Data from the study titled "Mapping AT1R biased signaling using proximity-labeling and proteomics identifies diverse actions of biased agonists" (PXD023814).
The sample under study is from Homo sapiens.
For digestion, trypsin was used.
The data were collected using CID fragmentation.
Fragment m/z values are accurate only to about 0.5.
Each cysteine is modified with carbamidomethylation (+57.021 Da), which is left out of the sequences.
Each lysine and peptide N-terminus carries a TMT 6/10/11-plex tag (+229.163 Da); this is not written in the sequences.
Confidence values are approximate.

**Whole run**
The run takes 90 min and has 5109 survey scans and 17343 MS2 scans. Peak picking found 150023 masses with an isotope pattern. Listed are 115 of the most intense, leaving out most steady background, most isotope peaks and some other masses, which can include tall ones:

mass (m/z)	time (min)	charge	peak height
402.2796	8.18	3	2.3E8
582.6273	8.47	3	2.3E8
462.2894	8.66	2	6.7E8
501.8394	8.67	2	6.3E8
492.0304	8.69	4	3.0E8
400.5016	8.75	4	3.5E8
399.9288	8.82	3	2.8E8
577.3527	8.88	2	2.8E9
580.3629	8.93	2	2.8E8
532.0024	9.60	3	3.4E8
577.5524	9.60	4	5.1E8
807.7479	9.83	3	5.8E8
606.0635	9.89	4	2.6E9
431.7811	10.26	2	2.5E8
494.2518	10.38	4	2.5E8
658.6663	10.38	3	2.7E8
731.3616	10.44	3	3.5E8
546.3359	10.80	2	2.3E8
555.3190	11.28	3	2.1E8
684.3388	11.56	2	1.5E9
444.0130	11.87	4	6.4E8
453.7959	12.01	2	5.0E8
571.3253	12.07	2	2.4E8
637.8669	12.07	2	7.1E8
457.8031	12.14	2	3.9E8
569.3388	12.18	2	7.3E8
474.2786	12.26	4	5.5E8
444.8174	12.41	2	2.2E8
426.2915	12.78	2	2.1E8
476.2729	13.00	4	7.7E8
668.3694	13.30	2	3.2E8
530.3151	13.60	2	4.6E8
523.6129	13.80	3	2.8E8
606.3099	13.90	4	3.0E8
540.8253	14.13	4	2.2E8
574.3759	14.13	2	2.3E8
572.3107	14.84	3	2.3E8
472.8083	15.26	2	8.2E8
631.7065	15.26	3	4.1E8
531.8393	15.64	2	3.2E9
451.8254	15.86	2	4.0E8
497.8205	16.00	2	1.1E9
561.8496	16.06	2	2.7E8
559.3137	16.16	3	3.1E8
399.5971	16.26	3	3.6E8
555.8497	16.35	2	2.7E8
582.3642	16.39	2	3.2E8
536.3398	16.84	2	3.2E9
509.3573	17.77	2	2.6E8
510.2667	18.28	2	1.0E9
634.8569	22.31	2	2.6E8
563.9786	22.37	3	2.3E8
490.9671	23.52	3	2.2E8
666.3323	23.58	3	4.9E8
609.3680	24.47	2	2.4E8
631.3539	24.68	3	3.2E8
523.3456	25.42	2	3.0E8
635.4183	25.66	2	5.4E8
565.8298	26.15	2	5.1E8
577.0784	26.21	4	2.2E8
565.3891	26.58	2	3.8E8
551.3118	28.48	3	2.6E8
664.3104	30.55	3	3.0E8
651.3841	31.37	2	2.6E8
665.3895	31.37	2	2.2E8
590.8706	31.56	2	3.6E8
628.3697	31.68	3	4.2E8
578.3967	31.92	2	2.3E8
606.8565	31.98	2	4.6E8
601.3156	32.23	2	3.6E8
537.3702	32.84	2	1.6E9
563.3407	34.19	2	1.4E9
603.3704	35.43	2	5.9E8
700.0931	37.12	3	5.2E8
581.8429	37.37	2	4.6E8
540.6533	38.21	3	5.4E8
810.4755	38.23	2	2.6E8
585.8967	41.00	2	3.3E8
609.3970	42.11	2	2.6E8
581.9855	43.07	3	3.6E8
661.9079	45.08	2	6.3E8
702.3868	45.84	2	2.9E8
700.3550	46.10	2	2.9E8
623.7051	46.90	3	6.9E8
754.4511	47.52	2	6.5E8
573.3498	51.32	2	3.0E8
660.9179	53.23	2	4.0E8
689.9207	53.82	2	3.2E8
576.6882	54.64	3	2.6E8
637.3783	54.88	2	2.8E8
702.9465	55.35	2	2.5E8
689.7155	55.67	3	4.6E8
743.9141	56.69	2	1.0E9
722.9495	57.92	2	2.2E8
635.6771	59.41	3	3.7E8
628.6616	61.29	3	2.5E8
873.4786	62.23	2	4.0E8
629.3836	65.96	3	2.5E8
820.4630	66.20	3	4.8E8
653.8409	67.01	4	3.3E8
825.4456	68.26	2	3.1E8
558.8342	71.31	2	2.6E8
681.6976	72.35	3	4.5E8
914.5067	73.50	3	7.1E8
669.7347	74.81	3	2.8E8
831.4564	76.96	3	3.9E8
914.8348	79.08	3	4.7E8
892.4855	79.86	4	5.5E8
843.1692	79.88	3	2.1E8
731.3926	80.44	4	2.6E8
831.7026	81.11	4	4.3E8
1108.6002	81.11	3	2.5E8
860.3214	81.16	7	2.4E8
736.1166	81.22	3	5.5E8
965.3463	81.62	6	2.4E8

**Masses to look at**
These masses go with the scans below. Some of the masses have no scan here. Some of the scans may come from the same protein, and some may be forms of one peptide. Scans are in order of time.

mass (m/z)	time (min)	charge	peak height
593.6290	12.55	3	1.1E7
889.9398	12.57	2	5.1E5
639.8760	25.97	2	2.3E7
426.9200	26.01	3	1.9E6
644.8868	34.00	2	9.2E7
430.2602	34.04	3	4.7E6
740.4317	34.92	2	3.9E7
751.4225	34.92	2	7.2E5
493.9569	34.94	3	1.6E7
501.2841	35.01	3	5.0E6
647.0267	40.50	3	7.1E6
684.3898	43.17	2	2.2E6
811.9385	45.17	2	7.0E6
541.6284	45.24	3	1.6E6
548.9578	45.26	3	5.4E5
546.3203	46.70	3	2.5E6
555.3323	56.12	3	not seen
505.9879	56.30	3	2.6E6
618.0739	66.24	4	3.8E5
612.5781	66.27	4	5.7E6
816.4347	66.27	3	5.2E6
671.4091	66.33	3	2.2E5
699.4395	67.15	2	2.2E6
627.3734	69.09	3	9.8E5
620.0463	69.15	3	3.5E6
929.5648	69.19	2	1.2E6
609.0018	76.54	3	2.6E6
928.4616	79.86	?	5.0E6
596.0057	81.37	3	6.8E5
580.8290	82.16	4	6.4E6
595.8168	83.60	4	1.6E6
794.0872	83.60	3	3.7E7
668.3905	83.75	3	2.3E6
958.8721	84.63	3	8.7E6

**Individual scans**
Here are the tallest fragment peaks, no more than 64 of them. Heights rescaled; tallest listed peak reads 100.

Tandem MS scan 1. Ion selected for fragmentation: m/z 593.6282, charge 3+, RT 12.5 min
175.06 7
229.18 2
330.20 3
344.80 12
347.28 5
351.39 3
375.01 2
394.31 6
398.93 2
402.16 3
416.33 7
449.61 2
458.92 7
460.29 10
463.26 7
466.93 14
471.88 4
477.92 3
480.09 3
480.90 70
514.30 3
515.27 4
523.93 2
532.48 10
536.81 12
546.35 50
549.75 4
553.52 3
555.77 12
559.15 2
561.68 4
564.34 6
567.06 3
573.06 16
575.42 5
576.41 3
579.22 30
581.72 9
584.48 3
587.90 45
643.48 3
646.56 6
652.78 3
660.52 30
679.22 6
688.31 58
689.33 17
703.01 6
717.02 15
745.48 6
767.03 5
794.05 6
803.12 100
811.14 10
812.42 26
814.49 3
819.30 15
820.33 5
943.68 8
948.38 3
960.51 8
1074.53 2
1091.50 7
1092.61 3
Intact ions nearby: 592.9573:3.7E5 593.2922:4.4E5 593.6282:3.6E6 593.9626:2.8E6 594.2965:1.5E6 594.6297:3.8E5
Marked peaks: 803.12 is b13 2+ | 480.90 is b7 2+ | 688.31 is y6 | 546.35 is b8 2+ | 587.90 is precursor-H2O 3+ | 660.52 is b10 2+ | 689.33 is y6 iso1 | 819.30 is y7 | 717.02 is b11 2+ | 344.80 is y6 2+ | 460.29 is y4 | 960.51 is b7 | 1091.50 is b8 | 175.06 is y1 | 745.48 is b12 2+ | 820.33 is y7 iso1 | 347.28 is y3 | 515.27 is b2 | 948.38 is y8 | 814.49 is b6-NH3 | 1092.61 is b8 iso1 | 1074.53 is b8-NH3
Possible identities:
  REGTGTEMPMIGDR	99%

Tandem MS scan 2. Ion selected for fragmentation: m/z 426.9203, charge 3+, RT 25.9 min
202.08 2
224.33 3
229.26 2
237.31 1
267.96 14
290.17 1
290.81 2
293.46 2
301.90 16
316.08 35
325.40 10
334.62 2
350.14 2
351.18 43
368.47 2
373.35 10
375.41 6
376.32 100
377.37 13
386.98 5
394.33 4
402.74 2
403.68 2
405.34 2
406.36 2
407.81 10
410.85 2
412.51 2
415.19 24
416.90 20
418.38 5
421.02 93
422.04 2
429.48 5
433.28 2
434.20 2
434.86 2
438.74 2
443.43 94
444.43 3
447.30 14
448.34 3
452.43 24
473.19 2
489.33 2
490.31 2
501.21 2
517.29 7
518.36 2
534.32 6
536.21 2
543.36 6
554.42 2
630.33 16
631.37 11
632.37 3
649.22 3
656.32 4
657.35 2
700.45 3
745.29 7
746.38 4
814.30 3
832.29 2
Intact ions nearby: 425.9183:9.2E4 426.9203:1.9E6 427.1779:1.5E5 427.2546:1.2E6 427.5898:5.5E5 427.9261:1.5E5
Marked peaks: 376.32 is y1 | 443.43 is b6-H2O 2+ | 421.02 is precursor-H2O 3+ | 452.43 is b6 2+ | 416.90 is b5 2+ | 630.33 is b3 | 267.96 is y3 2+ | 447.30 is y2 | 377.37 is y1 iso1 | 325.40 is y4 2+ | 373.35 is b4 2+ | 407.81 is b5-H2O 2+ | 534.32 is y3 | 448.34 is y2 iso1
Possible identities:
  TWLDSAK	95%

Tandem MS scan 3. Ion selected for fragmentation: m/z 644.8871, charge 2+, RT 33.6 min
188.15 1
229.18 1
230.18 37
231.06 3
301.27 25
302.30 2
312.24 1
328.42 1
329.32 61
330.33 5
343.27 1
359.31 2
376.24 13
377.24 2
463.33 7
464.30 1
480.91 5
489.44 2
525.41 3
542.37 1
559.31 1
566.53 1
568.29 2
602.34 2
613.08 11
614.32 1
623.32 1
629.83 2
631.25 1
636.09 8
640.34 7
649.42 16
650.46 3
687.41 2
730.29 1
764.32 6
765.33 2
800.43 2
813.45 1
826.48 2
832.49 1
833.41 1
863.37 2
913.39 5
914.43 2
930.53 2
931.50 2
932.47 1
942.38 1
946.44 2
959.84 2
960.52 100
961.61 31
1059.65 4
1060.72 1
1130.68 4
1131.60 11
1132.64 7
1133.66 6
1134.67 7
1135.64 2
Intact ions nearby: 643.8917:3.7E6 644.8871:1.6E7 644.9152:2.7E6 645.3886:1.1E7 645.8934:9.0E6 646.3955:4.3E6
Marked peaks: 960.52 is y6 | 329.32 is b1 | 961.61 is y6 iso1 | 301.27 is a1 | 649.42 is y3 | 376.24 is y1 | 636.09 is precursor-H2O 2+ | 640.34 is b4 | 463.33 is y2 | 764.32 is y4 | 480.91 is y6 2+ | 913.39 is b6 | 525.41 is b3 | 650.46 is y3 iso1 | 765.33 is y4 iso1 | 377.24 is y1 iso1 | 914.43 is b6 iso1 | 464.30 is y2 iso1
Possible identities:
  VPVDWSK	99%

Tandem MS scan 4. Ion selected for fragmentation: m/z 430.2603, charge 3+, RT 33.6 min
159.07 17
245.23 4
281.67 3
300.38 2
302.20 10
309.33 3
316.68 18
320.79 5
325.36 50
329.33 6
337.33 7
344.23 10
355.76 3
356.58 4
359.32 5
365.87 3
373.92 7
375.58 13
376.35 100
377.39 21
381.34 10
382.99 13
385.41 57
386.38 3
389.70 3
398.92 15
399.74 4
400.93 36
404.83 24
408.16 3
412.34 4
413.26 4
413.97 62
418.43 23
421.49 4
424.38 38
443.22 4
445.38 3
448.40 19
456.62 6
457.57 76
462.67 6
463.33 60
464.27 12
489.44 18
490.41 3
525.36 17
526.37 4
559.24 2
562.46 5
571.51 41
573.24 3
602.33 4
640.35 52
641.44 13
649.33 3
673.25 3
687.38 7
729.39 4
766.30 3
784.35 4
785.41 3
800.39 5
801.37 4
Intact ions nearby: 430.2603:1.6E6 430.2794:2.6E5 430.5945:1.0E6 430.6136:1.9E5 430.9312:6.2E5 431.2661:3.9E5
Same neutral mass as scan 3, in a different charge state and at about the same time. Shared peaks include that scan's b1, b3, b4, y1, y2 and y3.
Marked peaks: 376.35 is y1 | 457.57 is b6 2+ | 413.97 is b5 2+ | 463.33 is y2 | 640.35 is b4 | 325.36 is y3 2+ | 424.38 is precursor-H2O 3+ | 404.83 is b5-H2O 2+ | 377.39 is y1 iso1 | 448.40 is b6-H2O 2+ | 525.36 is b3 | 159.07 is imm(W) | 641.44 is b4 iso1 | 382.99 is y4 2+ | 464.27 is y2 iso1 | 329.33 is b1 | 526.37 is b3 iso1 | 649.33 is y3
Possible identities:
  VPVDWSK	95%

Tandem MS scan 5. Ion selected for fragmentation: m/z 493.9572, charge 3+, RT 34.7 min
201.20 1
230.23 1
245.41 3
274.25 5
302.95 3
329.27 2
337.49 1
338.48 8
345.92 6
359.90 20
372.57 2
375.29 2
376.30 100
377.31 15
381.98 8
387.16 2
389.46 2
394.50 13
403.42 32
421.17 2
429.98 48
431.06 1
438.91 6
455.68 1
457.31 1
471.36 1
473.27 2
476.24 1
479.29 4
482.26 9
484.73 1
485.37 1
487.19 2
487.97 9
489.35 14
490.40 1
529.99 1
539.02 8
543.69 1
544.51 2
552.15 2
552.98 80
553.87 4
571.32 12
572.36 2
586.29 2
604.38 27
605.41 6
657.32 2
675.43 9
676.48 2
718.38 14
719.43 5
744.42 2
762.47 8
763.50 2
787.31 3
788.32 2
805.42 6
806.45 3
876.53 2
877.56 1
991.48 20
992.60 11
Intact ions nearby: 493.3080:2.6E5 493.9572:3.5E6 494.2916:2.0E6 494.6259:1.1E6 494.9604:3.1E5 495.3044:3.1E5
Marked peaks: 376.30 is y1 | 552.98 is b8 2+ | 429.98 is b6-H2O 2+ | 403.42 is b5 2+ | 604.38 is y3 | 991.48 is b7 | 359.90 is b4 2+ | 377.31 is y1 iso1 | 718.38 is b4 | 489.35 is y2 | 394.50 is b5-H2O 2+ | 571.32 is b3 | 992.60 is b7 iso1 | 675.43 is y4 | 338.48 is y4 2+ | 762.47 is y5 | 381.98 is y5 2+ | 438.91 is b6 2+ | 805.42 is b5 | 605.41 is y3 iso1 | 719.43 is b4 iso1 | 245.41 is y2 2+ | 806.45 is b5 iso1 | 876.53 is b6 | 329.27 is y4-H2O 2+ | 572.36 is b3 iso1 | 763.50 is y5 iso1 | 676.48 is y4 iso1 | 490.40 is y2 iso1 | 877.56 is b6 iso1
Possible identities:
  INNFSADIK	99%

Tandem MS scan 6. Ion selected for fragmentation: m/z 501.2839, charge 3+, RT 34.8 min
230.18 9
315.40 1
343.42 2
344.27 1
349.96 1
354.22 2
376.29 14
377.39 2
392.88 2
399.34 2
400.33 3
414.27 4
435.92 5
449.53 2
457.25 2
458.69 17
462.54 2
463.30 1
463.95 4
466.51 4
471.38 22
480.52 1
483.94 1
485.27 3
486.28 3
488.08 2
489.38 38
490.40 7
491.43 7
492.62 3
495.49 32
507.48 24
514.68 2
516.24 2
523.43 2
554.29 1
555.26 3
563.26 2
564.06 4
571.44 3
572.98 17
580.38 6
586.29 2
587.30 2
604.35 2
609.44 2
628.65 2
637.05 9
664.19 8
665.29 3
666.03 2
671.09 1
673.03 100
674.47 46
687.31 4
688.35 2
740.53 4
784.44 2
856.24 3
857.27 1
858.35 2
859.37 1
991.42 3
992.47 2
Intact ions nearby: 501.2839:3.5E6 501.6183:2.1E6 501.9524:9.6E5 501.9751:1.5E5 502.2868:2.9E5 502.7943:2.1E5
Against scan 5, this peptide measures about 21.98 Da heavier. Shared peaks include that scan's b3, y1 and y2. Shifted by that mass: that scan's y5 to 784.44.
Marked peaks: 489.38 is y2 | 495.49 is precursor-H2O 3+ | 507.48 is b7 2+ | 471.38 is y2-H2O | 376.29 is y1 | 490.40 is y2 iso1 | 580.38 is y8 2+ | 466.51 is y6 2+ | 571.44 is b3 | 784.44 is y5 | 377.39 is y1 iso1
Possible identities:
  INNFSADIK, carrying a sodium ion in place of a proton (+21.982 Da) at an undetermined site	90%

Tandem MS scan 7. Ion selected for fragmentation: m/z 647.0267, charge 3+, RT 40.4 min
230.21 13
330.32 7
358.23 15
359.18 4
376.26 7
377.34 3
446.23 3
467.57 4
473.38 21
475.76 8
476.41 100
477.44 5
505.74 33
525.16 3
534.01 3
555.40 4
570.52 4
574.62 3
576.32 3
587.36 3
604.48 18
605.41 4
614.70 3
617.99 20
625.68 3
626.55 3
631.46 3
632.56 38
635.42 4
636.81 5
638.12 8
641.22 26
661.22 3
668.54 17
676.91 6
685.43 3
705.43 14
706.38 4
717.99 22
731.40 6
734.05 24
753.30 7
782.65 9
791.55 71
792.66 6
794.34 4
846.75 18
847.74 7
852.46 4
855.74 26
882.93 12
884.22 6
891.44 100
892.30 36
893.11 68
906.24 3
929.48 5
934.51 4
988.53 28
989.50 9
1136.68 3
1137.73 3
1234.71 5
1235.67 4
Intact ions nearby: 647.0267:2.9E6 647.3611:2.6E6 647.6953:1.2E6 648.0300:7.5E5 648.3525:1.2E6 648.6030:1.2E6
Marked peaks: nothing assigned
Possible identities: not identified

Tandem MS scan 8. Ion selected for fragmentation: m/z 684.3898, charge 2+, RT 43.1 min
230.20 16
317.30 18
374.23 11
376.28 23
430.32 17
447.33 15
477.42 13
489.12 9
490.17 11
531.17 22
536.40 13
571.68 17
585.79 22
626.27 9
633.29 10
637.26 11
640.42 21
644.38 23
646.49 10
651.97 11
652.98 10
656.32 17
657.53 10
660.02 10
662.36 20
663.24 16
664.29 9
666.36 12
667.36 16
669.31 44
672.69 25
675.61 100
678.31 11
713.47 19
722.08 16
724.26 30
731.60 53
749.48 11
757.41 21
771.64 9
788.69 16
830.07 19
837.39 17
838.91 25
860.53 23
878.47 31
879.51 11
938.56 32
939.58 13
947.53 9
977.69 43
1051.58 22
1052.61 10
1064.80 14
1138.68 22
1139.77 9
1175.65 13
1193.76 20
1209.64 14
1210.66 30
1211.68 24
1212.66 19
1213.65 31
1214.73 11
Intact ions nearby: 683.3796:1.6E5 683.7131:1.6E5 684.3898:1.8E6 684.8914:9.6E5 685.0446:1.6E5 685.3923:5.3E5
Marked peaks: 675.61 is precursor-H2O 2+ | 731.60 is b5 | 977.69 is b7 | 938.56 is y8 | 878.47 is b6 | 724.26 is y6 | 644.38 is b4 | 860.53 is b6-H2O | 1051.58 is y9 | 531.17 is b3 | 1193.76 is b9 | 713.47 is b5-H2O | 317.30 is b1 | 430.32 is b2 | 837.39 is y7 | 1064.80 is b8 | 939.58 is y8 iso1 | 1175.65 is b9-H2O | 637.26 is y5 | 374.23 is y3-NH3 | 490.17 is y4 | 879.51 is b6 iso1 | 1052.61 is y9 iso1 | 626.27 is b4-H2O
Possible identities:
  SLTLSFVSER	99%

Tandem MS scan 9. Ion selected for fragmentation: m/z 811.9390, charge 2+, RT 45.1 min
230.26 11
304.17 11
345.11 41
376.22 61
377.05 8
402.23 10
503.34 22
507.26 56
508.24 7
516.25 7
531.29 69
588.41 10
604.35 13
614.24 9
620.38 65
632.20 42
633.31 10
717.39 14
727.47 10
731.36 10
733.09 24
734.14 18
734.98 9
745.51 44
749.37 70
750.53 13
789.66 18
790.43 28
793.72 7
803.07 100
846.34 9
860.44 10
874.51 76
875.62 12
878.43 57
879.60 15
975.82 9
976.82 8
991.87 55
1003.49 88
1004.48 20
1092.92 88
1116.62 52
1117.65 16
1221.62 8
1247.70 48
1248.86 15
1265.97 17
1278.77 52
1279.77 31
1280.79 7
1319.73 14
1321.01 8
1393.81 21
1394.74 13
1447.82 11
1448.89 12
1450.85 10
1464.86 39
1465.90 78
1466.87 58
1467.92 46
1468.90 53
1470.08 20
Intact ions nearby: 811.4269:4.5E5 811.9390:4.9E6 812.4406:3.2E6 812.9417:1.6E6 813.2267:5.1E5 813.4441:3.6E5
Marked peaks: 803.07 is precursor-H2O 2+ | 1092.92 is y7 | 1003.49 is b7 | 874.51 is b6 | 749.37 is y4 | 531.29 is b3 | 620.38 is y3 | 376.22 is y1 | 878.43 is y5 | 507.26 is y2 | 991.87 is y6 | 1278.77 is y9 | 1116.62 is b8 | 1247.70 is b9 | 745.51 is b5 | 632.20 is b4 | 345.11 is b1 | 1279.77 is y9 iso1 | 503.34 is a3 | 1004.48 is b7 iso1 | 1117.65 is b8 iso1 | 879.60 is y5 iso1 | 1248.86 is b9 iso1 | 717.39 is a5 | 750.53 is y4 iso1 | 604.35 is a4 | 875.62 is b6 iso1 | 731.36 is y4-H2O | 633.31 is b4 iso1 | 727.47 is b5-H2O | 860.44 is y5-H2O | 402.23 is b2 | 614.24 is b4-H2O | 1221.62 is y8 | 377.05 is y1 iso1 | 508.24 is y2 iso1
Possible identities:
  DGETLEELMK	99%

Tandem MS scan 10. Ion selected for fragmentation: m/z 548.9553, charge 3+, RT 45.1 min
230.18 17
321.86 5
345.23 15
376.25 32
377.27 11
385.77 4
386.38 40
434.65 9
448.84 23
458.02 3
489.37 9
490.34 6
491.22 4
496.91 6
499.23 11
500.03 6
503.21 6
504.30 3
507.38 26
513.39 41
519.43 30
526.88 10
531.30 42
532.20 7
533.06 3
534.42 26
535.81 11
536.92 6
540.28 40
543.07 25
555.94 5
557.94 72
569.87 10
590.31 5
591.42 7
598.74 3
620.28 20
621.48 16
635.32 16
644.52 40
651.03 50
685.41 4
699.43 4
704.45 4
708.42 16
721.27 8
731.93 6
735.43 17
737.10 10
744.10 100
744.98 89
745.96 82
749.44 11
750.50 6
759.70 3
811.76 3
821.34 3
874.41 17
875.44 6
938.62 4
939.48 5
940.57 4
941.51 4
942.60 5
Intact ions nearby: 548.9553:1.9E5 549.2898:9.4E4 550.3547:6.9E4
Relative to scan 9, this peptide measures about 21.98 Da heavier. The peaks in common include that scan's b1, b3, b6, y1 and y3.
Marked peaks: 557.94 is y7 2+ | 651.03 is y9 2+ | 531.30 is b3 | 513.39 is b7 2+ | 386.38 is y4 2+ | 376.25 is y1 | 507.38 is y2 or y6 2+ | 543.07 is precursor-H2O 3+ | 620.28 is y3 | 874.41 is b6 | 635.32 is b9 2+ | 345.23 is b1 | 377.27 is y1 iso1 | 569.87 is b8 2+ | 489.37 is y2-H2O | 532.20 is b3 iso1 | 503.21 is a3 | 875.44 is b6 iso1
Possible identities:
  DGETLEELMK with a sodium ion in place of a proton (+21.982 Da); the site is not settled	90%

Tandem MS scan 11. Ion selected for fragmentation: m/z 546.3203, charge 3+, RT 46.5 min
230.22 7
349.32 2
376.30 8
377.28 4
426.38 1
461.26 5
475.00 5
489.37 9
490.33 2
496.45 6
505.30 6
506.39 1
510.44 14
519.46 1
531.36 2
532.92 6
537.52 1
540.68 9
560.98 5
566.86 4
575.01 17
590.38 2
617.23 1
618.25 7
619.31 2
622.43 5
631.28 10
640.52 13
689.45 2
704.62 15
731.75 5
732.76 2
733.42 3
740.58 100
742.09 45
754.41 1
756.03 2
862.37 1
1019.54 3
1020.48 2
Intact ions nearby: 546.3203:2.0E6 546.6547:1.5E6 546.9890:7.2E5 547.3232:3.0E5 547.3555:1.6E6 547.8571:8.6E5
Marked peaks: 575.01 is b8 2+ | 510.44 is y7 2+ | 640.52 is y3 | 631.28 is b9 2+ or y9 2+ | 489.37 is y2 | 540.68 is precursor-H2O 3+ | 376.30 is y1 | 618.25 is b3 | 505.30 is b2 | 377.28 is b1 | 566.86 is y8 2+ | 1019.54 is y7 | 490.33 is y2 iso1 | 619.31 is b3 iso1 | 1020.48 is y7 iso1 | 506.39 is b2 iso1
Possible identities:
  FQIPPNAELK and a sodium ion in place of a proton (+21.982 Da), position not fixed by the fragments	90%

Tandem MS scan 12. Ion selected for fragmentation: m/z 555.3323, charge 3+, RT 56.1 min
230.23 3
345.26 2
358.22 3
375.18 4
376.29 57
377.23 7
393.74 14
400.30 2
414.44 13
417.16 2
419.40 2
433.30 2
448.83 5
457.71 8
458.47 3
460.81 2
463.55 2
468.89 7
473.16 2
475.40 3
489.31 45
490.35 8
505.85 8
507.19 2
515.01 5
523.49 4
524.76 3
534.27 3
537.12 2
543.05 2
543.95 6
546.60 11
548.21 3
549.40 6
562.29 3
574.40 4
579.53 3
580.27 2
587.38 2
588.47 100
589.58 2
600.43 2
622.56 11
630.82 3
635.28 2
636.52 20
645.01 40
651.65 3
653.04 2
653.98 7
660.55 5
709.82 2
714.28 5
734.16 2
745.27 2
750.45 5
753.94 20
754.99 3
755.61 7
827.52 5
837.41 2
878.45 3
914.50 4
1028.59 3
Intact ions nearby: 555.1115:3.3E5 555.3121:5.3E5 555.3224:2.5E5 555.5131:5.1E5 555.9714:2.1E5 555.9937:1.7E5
Marked peaks: 588.47 is b8 2+ | 376.29 is y1 | 489.31 is y2 | 645.01 is b9 2+ | 636.52 is y3 | 414.44 is b5 2+ | 505.85 is b7-H2O 2+ | 490.35 is y2 iso1 | 457.71 is b6 2+ | 377.23 is y1 iso1 | 653.98 is y9 2+ | 827.52 is b5 | 750.45 is y4 | 914.50 is b6 | 1028.59 is b7 | 419.40 is y5 2+ | 600.43 is b3 | 837.41 is y5
Possible identities:
  QLENLSNFIK	99%

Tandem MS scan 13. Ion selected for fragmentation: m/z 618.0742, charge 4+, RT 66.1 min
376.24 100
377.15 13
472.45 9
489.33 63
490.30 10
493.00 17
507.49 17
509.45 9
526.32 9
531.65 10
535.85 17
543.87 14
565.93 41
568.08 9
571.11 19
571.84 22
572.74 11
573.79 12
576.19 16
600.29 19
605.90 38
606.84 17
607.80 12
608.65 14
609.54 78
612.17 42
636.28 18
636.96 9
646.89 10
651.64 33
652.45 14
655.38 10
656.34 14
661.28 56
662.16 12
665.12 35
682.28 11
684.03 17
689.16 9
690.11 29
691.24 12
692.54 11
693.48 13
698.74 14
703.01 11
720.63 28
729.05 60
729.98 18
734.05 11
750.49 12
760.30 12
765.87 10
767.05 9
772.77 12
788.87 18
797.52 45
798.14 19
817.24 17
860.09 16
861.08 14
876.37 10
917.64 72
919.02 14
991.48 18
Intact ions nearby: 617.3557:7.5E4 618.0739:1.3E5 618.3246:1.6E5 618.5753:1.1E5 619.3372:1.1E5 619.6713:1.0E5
Compared with scan 12, the neutral mass is about 805.29 Da heavier. Shared peaks include scan 12's y1, y2, y3 and y4.
Marked peaks: 376.24 is y1 | 917.64 is b13 2+ | 489.33 is y2 | 729.05 is y10 2+ | 797.52 is y11 2+ | 665.12 is y9 2+ | 636.28 is y3 | 576.19 is b3 | 377.15 is y1 iso1 | 760.30 is b10 2+ | 750.49 is y4 | 490.30 is y2 iso1 | 876.37 is b5
Possible identities:
  SMQNWHQLENLSNFIK plus a sodium ion in place of a proton (+21.982 Da), site not determined	90%

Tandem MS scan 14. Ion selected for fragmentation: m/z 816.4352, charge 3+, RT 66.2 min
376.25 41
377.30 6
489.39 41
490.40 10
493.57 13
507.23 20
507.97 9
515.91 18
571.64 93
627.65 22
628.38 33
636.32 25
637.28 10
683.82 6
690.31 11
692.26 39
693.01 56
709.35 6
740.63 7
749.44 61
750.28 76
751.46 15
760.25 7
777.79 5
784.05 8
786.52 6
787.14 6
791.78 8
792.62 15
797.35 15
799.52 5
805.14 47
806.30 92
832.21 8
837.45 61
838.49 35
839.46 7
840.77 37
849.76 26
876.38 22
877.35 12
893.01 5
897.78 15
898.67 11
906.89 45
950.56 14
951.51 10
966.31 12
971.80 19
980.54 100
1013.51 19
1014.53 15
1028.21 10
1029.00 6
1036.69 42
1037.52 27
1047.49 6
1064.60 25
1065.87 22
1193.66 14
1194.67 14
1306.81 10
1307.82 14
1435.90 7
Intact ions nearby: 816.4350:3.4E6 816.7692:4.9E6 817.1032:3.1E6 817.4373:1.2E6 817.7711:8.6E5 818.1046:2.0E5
Compared with scan 13, the neutral mass is about 21.98 Da lighter. Recurring here: that scan's b5, y1, y2, y3 and y4. Shifted by that mass, divided by the ion's charge: scan 13's b10 2+ to 749.44, b13 2+ to 906.89, y11 2+ to 786.52.
Marked peaks: 571.64 is b7 2+ | 806.30 is b11 2+ | 750.28 is y4 | 749.44 is b10 2+ | 837.45 is y5 | 906.89 is b13 2+ | 1036.69 is b15 2+ | 489.39 is y2 | 376.25 is y1 | 692.26 is b9 2+ | 838.49 is y5 iso1 | 849.76 is b12 2+ | 636.32 is y3 | 1064.60 is y7 | 627.65 is b8 2+ | 1065.87 is y15 2+ | 876.38 is b5 | 507.23 is b6 2+ | 1013.51 is b6 | 751.46 is y4 iso1 | 797.35 is b11-NH3 2+ or b11-H2O 2+ | 1014.53 is b6 iso1 | 950.56 is y6 | 1193.66 is y8 | 877.35 is b5 iso1 | 690.31 is b4 | 1306.81 is y9 | 490.40 is y2 iso1 | 637.28 is y3 iso1 | 951.51 is y6 iso1 | 1047.49 is y7-NH3 | 377.30 is y1 iso1 | 786.52 is y11 2+
Possible identities:
  SMQNWHQLENLSNFIK	99%

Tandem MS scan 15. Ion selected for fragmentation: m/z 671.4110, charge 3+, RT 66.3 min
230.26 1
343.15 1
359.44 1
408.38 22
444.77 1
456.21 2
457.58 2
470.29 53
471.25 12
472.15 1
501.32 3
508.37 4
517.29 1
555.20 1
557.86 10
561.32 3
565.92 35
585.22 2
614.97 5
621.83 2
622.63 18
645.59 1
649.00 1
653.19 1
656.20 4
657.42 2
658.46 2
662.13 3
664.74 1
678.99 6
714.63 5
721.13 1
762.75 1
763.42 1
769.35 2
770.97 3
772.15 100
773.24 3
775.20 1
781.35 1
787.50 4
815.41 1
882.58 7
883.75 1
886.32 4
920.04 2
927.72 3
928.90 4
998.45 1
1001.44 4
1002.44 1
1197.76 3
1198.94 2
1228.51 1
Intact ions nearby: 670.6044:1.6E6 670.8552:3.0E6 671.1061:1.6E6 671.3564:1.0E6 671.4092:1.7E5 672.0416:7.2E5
Marked peaks: 772.15 is b10 2+ | 470.29 is y4 | 565.92 is b6 2+ | 408.38 is b3 2+ | 622.63 is b7 2+ | 471.25 is y4 iso1 | 882.58 is y8 | 678.99 is b8 2+ | 714.63 is b9 2+ | 656.20 is y6 | 508.37 is b5 2+ | 787.50 is a3 | 1197.76 is y11 | 1198.94 is y11 iso1 | 769.35 is y7 | 585.22 is y5 | 883.75 is y8 iso1
Possible identities:
  KLDVTDLLADPVVR	99%

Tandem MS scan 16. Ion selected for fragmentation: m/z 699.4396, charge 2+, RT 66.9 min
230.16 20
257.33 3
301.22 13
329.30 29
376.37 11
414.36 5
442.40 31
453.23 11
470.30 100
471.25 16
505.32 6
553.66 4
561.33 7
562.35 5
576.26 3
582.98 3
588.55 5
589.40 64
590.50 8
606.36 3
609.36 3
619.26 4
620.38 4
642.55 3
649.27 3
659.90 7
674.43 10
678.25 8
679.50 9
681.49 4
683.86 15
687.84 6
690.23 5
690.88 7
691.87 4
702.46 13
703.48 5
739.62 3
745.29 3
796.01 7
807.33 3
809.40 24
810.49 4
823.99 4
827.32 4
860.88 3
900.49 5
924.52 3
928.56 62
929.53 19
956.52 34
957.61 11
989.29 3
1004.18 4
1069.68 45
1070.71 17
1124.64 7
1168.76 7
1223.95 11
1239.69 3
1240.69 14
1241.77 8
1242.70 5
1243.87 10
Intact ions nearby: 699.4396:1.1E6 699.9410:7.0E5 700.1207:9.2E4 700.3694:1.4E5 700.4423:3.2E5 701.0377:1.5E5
Marked peaks: 470.30 is y4 | 589.40 is b3 | 928.56 is b6 | 1069.68 is y9 | 956.52 is y8 | 442.40 is b2 | 329.30 is b1 | 809.40 is y7 | 929.53 is b6 iso1 | 1070.71 is y9 iso1 | 471.25 is y4 iso1 | 702.46 is b4 | 301.22 is a1 | 1223.95 is b9 | 957.61 is y8 iso1 | 453.23 is y4-NH3 | 674.43 is a4 | 590.50 is b3 iso1 | 561.33 is a3 | 1124.64 is b8 | 414.36 is a2 | 703.48 is b4 iso1 | 810.49 is y7 iso1
Possible identities:
  VLFLPEPVVR	99%

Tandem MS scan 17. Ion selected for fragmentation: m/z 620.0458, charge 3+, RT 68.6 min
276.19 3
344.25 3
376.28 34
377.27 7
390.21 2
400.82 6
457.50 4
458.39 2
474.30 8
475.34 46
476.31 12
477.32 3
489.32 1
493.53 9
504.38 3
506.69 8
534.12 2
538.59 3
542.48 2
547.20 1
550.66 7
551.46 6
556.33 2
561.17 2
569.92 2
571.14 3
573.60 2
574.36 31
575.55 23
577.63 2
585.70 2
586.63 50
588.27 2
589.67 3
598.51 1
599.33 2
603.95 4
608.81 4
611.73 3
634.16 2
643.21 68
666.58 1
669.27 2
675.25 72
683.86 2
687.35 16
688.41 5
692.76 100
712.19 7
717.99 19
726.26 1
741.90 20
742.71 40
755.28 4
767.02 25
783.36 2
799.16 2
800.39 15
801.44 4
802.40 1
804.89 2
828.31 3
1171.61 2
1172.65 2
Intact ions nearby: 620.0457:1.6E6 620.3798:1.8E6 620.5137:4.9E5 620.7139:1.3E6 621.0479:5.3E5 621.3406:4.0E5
Marked peaks: 692.76 is b11 2+ | 643.21 is b10 2+ | 586.63 is y9 2+ or b9 2+ | 475.34 is y2 | 376.28 is y1 | 574.36 is y3 | 741.90 is b12 2+ | 687.35 is b4 | 800.39 is b5 | 476.31 is y2 iso1 | 493.53 is b7 2+ | 377.27 is y1 iso1 | 550.66 is b8 2+ | 688.41 is b4 iso1 | 801.44 is b5 iso1 | 588.27 is b3
Possible identities:
  VMQVLNADAIVVK	99%

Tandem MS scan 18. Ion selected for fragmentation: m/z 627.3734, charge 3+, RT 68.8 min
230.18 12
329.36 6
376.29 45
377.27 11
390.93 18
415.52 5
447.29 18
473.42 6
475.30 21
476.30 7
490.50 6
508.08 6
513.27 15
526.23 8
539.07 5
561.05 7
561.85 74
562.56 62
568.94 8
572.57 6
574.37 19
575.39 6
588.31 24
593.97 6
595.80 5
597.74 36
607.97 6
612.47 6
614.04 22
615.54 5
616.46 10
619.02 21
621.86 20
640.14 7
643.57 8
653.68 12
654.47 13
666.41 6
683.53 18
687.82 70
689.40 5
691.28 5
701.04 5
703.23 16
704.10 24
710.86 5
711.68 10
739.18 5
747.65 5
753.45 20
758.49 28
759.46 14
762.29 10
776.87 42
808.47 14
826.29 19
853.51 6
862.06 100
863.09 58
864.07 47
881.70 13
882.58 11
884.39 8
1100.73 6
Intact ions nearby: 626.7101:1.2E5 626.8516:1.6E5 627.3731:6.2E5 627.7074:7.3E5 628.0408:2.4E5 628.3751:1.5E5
Compared with scan 17, this peptide measures about 21.98 Da heavier. The peaks in common include scan 17's b3, y1, y2 and y3. Moved by the same mass, divided by the ion's charge: that scan's b8 2+ to 561.85.
Marked peaks: 561.85 is b8 2+ | 376.29 is y1 | 776.87 is y12 2+ | 597.74 is b9 2+ or y9 2+ | 758.49 is y5 | 588.31 is b3 | 475.30 is y2 | 574.37 is y3 | 703.23 is b11 2+ | 759.46 is y5 iso1 | 653.68 is b10 2+ | 377.27 is y1 iso1 | 476.30 is y2 iso1 | 575.39 is y3 iso1 | 329.36 is b1 | 710.86 is y11 2+
Possible identities:
  VMQVLNADAIVVK with a sodium ion in place of a proton (+21.982 Da) (unlocalised)	90%

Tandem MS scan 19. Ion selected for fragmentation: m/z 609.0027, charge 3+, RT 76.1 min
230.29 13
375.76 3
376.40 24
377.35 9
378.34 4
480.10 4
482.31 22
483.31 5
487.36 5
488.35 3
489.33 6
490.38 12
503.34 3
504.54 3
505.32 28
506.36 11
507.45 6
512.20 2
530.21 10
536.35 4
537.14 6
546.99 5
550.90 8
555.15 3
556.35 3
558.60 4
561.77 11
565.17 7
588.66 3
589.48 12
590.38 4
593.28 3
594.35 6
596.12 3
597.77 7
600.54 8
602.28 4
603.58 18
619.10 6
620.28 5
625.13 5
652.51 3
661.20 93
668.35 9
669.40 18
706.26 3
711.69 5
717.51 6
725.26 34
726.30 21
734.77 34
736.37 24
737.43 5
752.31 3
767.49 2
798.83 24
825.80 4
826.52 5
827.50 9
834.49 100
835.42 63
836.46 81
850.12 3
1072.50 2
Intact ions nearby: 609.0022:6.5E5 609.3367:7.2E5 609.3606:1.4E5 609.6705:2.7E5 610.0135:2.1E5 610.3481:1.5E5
Marked peaks: nothing assigned
Possible identities: none found

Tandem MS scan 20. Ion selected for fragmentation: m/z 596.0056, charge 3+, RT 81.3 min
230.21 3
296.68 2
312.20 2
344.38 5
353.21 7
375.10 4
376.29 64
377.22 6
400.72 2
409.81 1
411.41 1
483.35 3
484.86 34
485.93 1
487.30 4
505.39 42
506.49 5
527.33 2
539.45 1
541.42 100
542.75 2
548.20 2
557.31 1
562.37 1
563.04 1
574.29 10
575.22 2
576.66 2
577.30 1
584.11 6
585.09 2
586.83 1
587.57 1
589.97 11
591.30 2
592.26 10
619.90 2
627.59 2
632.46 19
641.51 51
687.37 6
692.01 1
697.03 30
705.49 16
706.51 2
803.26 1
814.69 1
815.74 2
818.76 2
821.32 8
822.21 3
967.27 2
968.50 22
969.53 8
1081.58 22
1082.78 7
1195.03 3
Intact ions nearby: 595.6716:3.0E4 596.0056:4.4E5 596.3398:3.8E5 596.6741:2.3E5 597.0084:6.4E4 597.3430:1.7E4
Marked peaks: 541.42 is b7 2+ | 376.29 is y1 | 641.51 is b9 2+ | 505.39 is y2 | 484.86 is b6 2+ | 697.03 is b10-H2O 2+ | 968.50 is b6 | 1081.58 is b7 | 632.46 is b9-H2O 2+ | 705.49 is y4 | 589.97 is precursor-H2O 3+ | 969.53 is b6 iso1 | 821.32 is b5 | 1082.78 is b7 iso1 | 353.21 is y4 2+ | 377.22 is y1 iso1 | 687.37 is y4-H2O | 506.49 is y2 iso1 | 487.30 is y2-H2O | 483.35 is y6 2+ | 822.21 is b5 iso1 | 706.51 is y4 iso1
Possible identities:
  SWFGNFISLEK	45%
  SWFGNFILSEK	5%

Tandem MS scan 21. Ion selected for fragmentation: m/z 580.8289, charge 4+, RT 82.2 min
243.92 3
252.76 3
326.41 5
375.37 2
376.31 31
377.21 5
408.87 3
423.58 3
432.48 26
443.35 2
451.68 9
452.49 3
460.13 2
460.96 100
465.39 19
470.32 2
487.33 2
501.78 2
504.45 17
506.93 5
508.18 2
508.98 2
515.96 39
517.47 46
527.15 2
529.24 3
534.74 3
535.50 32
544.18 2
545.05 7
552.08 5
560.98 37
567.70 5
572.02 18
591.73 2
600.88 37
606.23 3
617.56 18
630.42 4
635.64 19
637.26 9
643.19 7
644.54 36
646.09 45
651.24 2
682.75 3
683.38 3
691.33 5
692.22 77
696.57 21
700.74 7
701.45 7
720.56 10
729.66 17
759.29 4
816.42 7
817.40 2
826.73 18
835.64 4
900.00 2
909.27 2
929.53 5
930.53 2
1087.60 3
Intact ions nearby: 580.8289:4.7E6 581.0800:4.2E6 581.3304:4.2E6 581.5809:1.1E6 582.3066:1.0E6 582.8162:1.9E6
Marked peaks: 460.96 is y6 2+ | 692.22 is b11-H2O 2+ | 517.47 is b2 or y7 2+ | 646.09 is y10 2+ | 515.96 is b7 2+ | 600.88 is b9 2+ | 560.98 is y8 2+ | 644.54 is b10 2+ | 535.50 is b8-H2O 2+ | 376.31 is y1 | 432.48 is y5 2+ | 696.57 is y11 2+ | 465.39 is b6 2+ | 635.64 is b10-H2O 2+ | 617.56 is y9 2+ | 826.73 is b14-H2O 2+ | 729.66 is b12 2+ | 504.45 is y2 | 720.56 is b12-H2O 2+ | 637.26 is y10-H2O 2+ or y10-NH3 2+ | 816.42 is b5 | 929.53 is b6 | 377.21 is y1 iso1 | 835.64 is b14 2+ | 630.42 is b3 | 252.76 is y2 2+ | 1087.60 is b8 | 817.40 is b5 iso1 | 930.53 is b6 iso1
Possible identities:
  TWIEGLTGLSIGPDFQK	99%

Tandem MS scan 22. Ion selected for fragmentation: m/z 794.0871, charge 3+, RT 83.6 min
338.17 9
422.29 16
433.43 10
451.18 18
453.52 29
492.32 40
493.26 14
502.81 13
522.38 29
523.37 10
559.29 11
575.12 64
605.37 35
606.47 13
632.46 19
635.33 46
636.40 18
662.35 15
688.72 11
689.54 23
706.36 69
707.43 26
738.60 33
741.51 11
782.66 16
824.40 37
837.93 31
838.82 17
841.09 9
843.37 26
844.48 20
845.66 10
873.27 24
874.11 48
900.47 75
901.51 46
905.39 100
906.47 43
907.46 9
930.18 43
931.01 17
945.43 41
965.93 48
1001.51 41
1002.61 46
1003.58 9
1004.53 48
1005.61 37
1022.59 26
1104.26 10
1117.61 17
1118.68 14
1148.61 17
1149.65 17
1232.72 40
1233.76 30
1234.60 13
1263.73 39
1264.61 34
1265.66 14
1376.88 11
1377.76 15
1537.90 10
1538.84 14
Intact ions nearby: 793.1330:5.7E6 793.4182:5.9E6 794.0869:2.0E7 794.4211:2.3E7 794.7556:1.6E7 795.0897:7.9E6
Marked peaks: 905.39 is b6 | 900.47 is y8 | 706.36 is y6 | 575.12 is y10 2+ | 1004.53 is b7 | 965.93 is b16 2+ | 901.51 is y8 iso1 | 1002.61 is y18 2+ | 635.33 is y5 | 906.47 is b6 iso1 | 930.18 is b15 2+ | 1001.51 is y9 | 945.43 is y17 2+ | 1232.72 is b9 | 492.32 is b2 | 1263.73 is y11 | 1005.61 is b7 iso1 | 605.37 is b3 | 1264.61 is y11 iso1 | 738.60 is y13 2+ | 837.93 is b13 2+ | 1233.76 is b9 iso1 | 522.38 is y4 | 843.37 is y7 | 707.43 is y6 iso1 | 873.27 is b14 2+ | 632.46 is y11 2+ | 636.40 is y5 iso1 | 451.18 is y3 | 1117.61 is b8 | 1148.61 is y10 | 422.29 is y7 2+ or y11 3+ | 662.35 is b4 | 1118.68 is b8 iso1 | 493.26 is b2 iso1 | 606.47 is b3 iso1 | 688.72 is y12 2+ | 1376.88 is y12 | 1537.90 is b12 | 523.37 is y4 iso1 | 338.17 is y2
Possible identities:
  FDLGQDVIDFTGHALALYR	99%

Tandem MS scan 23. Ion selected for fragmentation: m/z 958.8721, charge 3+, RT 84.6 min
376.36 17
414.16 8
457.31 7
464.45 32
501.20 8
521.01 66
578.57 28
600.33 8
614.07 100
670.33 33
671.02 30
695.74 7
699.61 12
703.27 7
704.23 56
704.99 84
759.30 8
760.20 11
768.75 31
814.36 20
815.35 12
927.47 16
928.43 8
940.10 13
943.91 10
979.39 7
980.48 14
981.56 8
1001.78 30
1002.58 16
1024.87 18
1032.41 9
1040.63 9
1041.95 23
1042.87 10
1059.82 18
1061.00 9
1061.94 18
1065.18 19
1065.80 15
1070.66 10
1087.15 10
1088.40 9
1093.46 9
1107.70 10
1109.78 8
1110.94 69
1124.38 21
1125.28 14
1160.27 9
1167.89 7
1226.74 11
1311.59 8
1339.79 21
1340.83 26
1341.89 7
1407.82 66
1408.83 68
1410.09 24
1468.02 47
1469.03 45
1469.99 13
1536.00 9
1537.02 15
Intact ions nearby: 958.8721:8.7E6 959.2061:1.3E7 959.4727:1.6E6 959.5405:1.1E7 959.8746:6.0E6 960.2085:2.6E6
Marked peaks: 614.07 is b10 2+ | 1408.83 is y10 iso1 | 1407.82 is y10 | 521.01 is b8 2+ | 1468.02 is b12 | 1469.03 is b12 iso1 | 670.33 is b11 2+ | 768.75 is y11 2+ | 578.57 is b9 2+ | 1339.79 is b11 | 814.36 is b6 | 376.36 is y1 | 927.47 is b7 | 980.48 is y6 | 815.35 is b6 iso1 | 699.61 is b5 | 1226.74 is b10 | 1093.46 is y7 | 1040.63 is b8 | 1536.00 is y11 | 600.33 is b4 | 981.56 is y6 iso1 | 501.20 is b3 | 928.43 is b7 iso1 | 759.30 is y11-H2O 2+ | 457.31 is y2-H2O | 703.27 is y4
Possible identities:
  SLAVVDLIDAIQPGCINYDLVK	99%

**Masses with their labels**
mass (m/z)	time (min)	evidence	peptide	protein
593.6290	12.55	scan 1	REGTGTEMPMIGDR	FKBP4
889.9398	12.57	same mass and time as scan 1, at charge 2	REGTGTEMPMIGDR	FKBP4
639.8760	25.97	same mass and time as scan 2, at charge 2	TWLDSAK	EPB41
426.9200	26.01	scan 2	TWLDSAK	EPB41
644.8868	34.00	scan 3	VPVDWSK	PLS3
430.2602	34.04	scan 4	VPVDWSK	PLS3
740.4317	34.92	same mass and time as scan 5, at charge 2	INNFSADIK	PLS3
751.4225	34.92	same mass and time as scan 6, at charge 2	INNFSADIK plus a sodium ion in place of a proton (+21.982 Da), site not determined	PLS3
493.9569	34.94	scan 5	INNFSADIK	PLS3
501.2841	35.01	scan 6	INNFSADIK, carrying a sodium ion in place of a proton (+21.982 Da) at an undetermined site	PLS3
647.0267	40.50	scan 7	unknown	-
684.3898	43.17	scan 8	SLTLSFVSER	LUZP1
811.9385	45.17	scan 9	DGETLEELMK	PLS3
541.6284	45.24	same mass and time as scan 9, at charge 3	DGETLEELMK	PLS3
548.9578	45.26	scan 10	DGETLEELMK plus a sodium ion in place of a proton (+21.982 Da), site not determined	PLS3
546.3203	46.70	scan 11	FQIPPNAELK with a sodium ion in place of a proton (+21.982 Da); the site is not settled	FKBP4
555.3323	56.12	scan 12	QLENLSNFIK	CNN2
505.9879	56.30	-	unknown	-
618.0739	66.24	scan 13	SMQNWHQLENLSNFIK plus a sodium ion in place of a proton (+21.982 Da), site not determined	CNN2
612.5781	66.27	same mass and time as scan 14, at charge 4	SMQNWHQLENLSNFIK	CNN2
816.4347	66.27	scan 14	SMQNWHQLENLSNFIK	CNN2
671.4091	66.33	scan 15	KLDVTDLLADPVVR	SCD5
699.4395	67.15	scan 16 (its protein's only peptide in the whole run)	VLFLPEPVVR	SDK1 (rests on one peptide)
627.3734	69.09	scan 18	VMQVLNADAIVVK with a sodium ion in place of a proton (+21.982 Da) (unlocalised)	SND1
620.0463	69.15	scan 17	VMQVLNADAIVVK	SND1
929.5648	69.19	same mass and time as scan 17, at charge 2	VMQVLNADAIVVK	SND1
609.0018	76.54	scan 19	unknown	-
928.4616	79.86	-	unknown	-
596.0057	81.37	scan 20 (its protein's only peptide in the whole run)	SWFGNFISLEK (only a guess)	BRSK2, if the peptide is right (rests on one peptide)
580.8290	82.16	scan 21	TWIEGLTGLSIGPDFQK	CNN2
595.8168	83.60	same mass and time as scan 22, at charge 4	FDLGQDVIDFTGHALALYR	GDI2 (or a close relative)
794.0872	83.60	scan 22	FDLGQDVIDFTGHALALYR	GDI2 (or a close relative)
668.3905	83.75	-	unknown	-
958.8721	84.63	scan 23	SLAVVDLIDAIQPGCINYDLVK	PLS3

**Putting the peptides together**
- Scans 1 and 11: 2 peptides of Peptidyl-prolyl cis-trans isomerase FKBP4 (FKBP4, Q02790). These scans cover residues 39-52 and 235-244 of its 459 residues.
- Scans 3, 4, 5, 6, 9, 10 and 23: 4 peptides of Plastin-3 (PLS3, P13797). These scans cover residues 257-266, 289-297, 438-444 and 552-573 of its 630 residues.
- Scans 12, 13, 14 and 21: 3 peptides of Calponin-2 (CNN2, Q99439). These scans cover residues 36-52 and 78-93 of its 309 residues.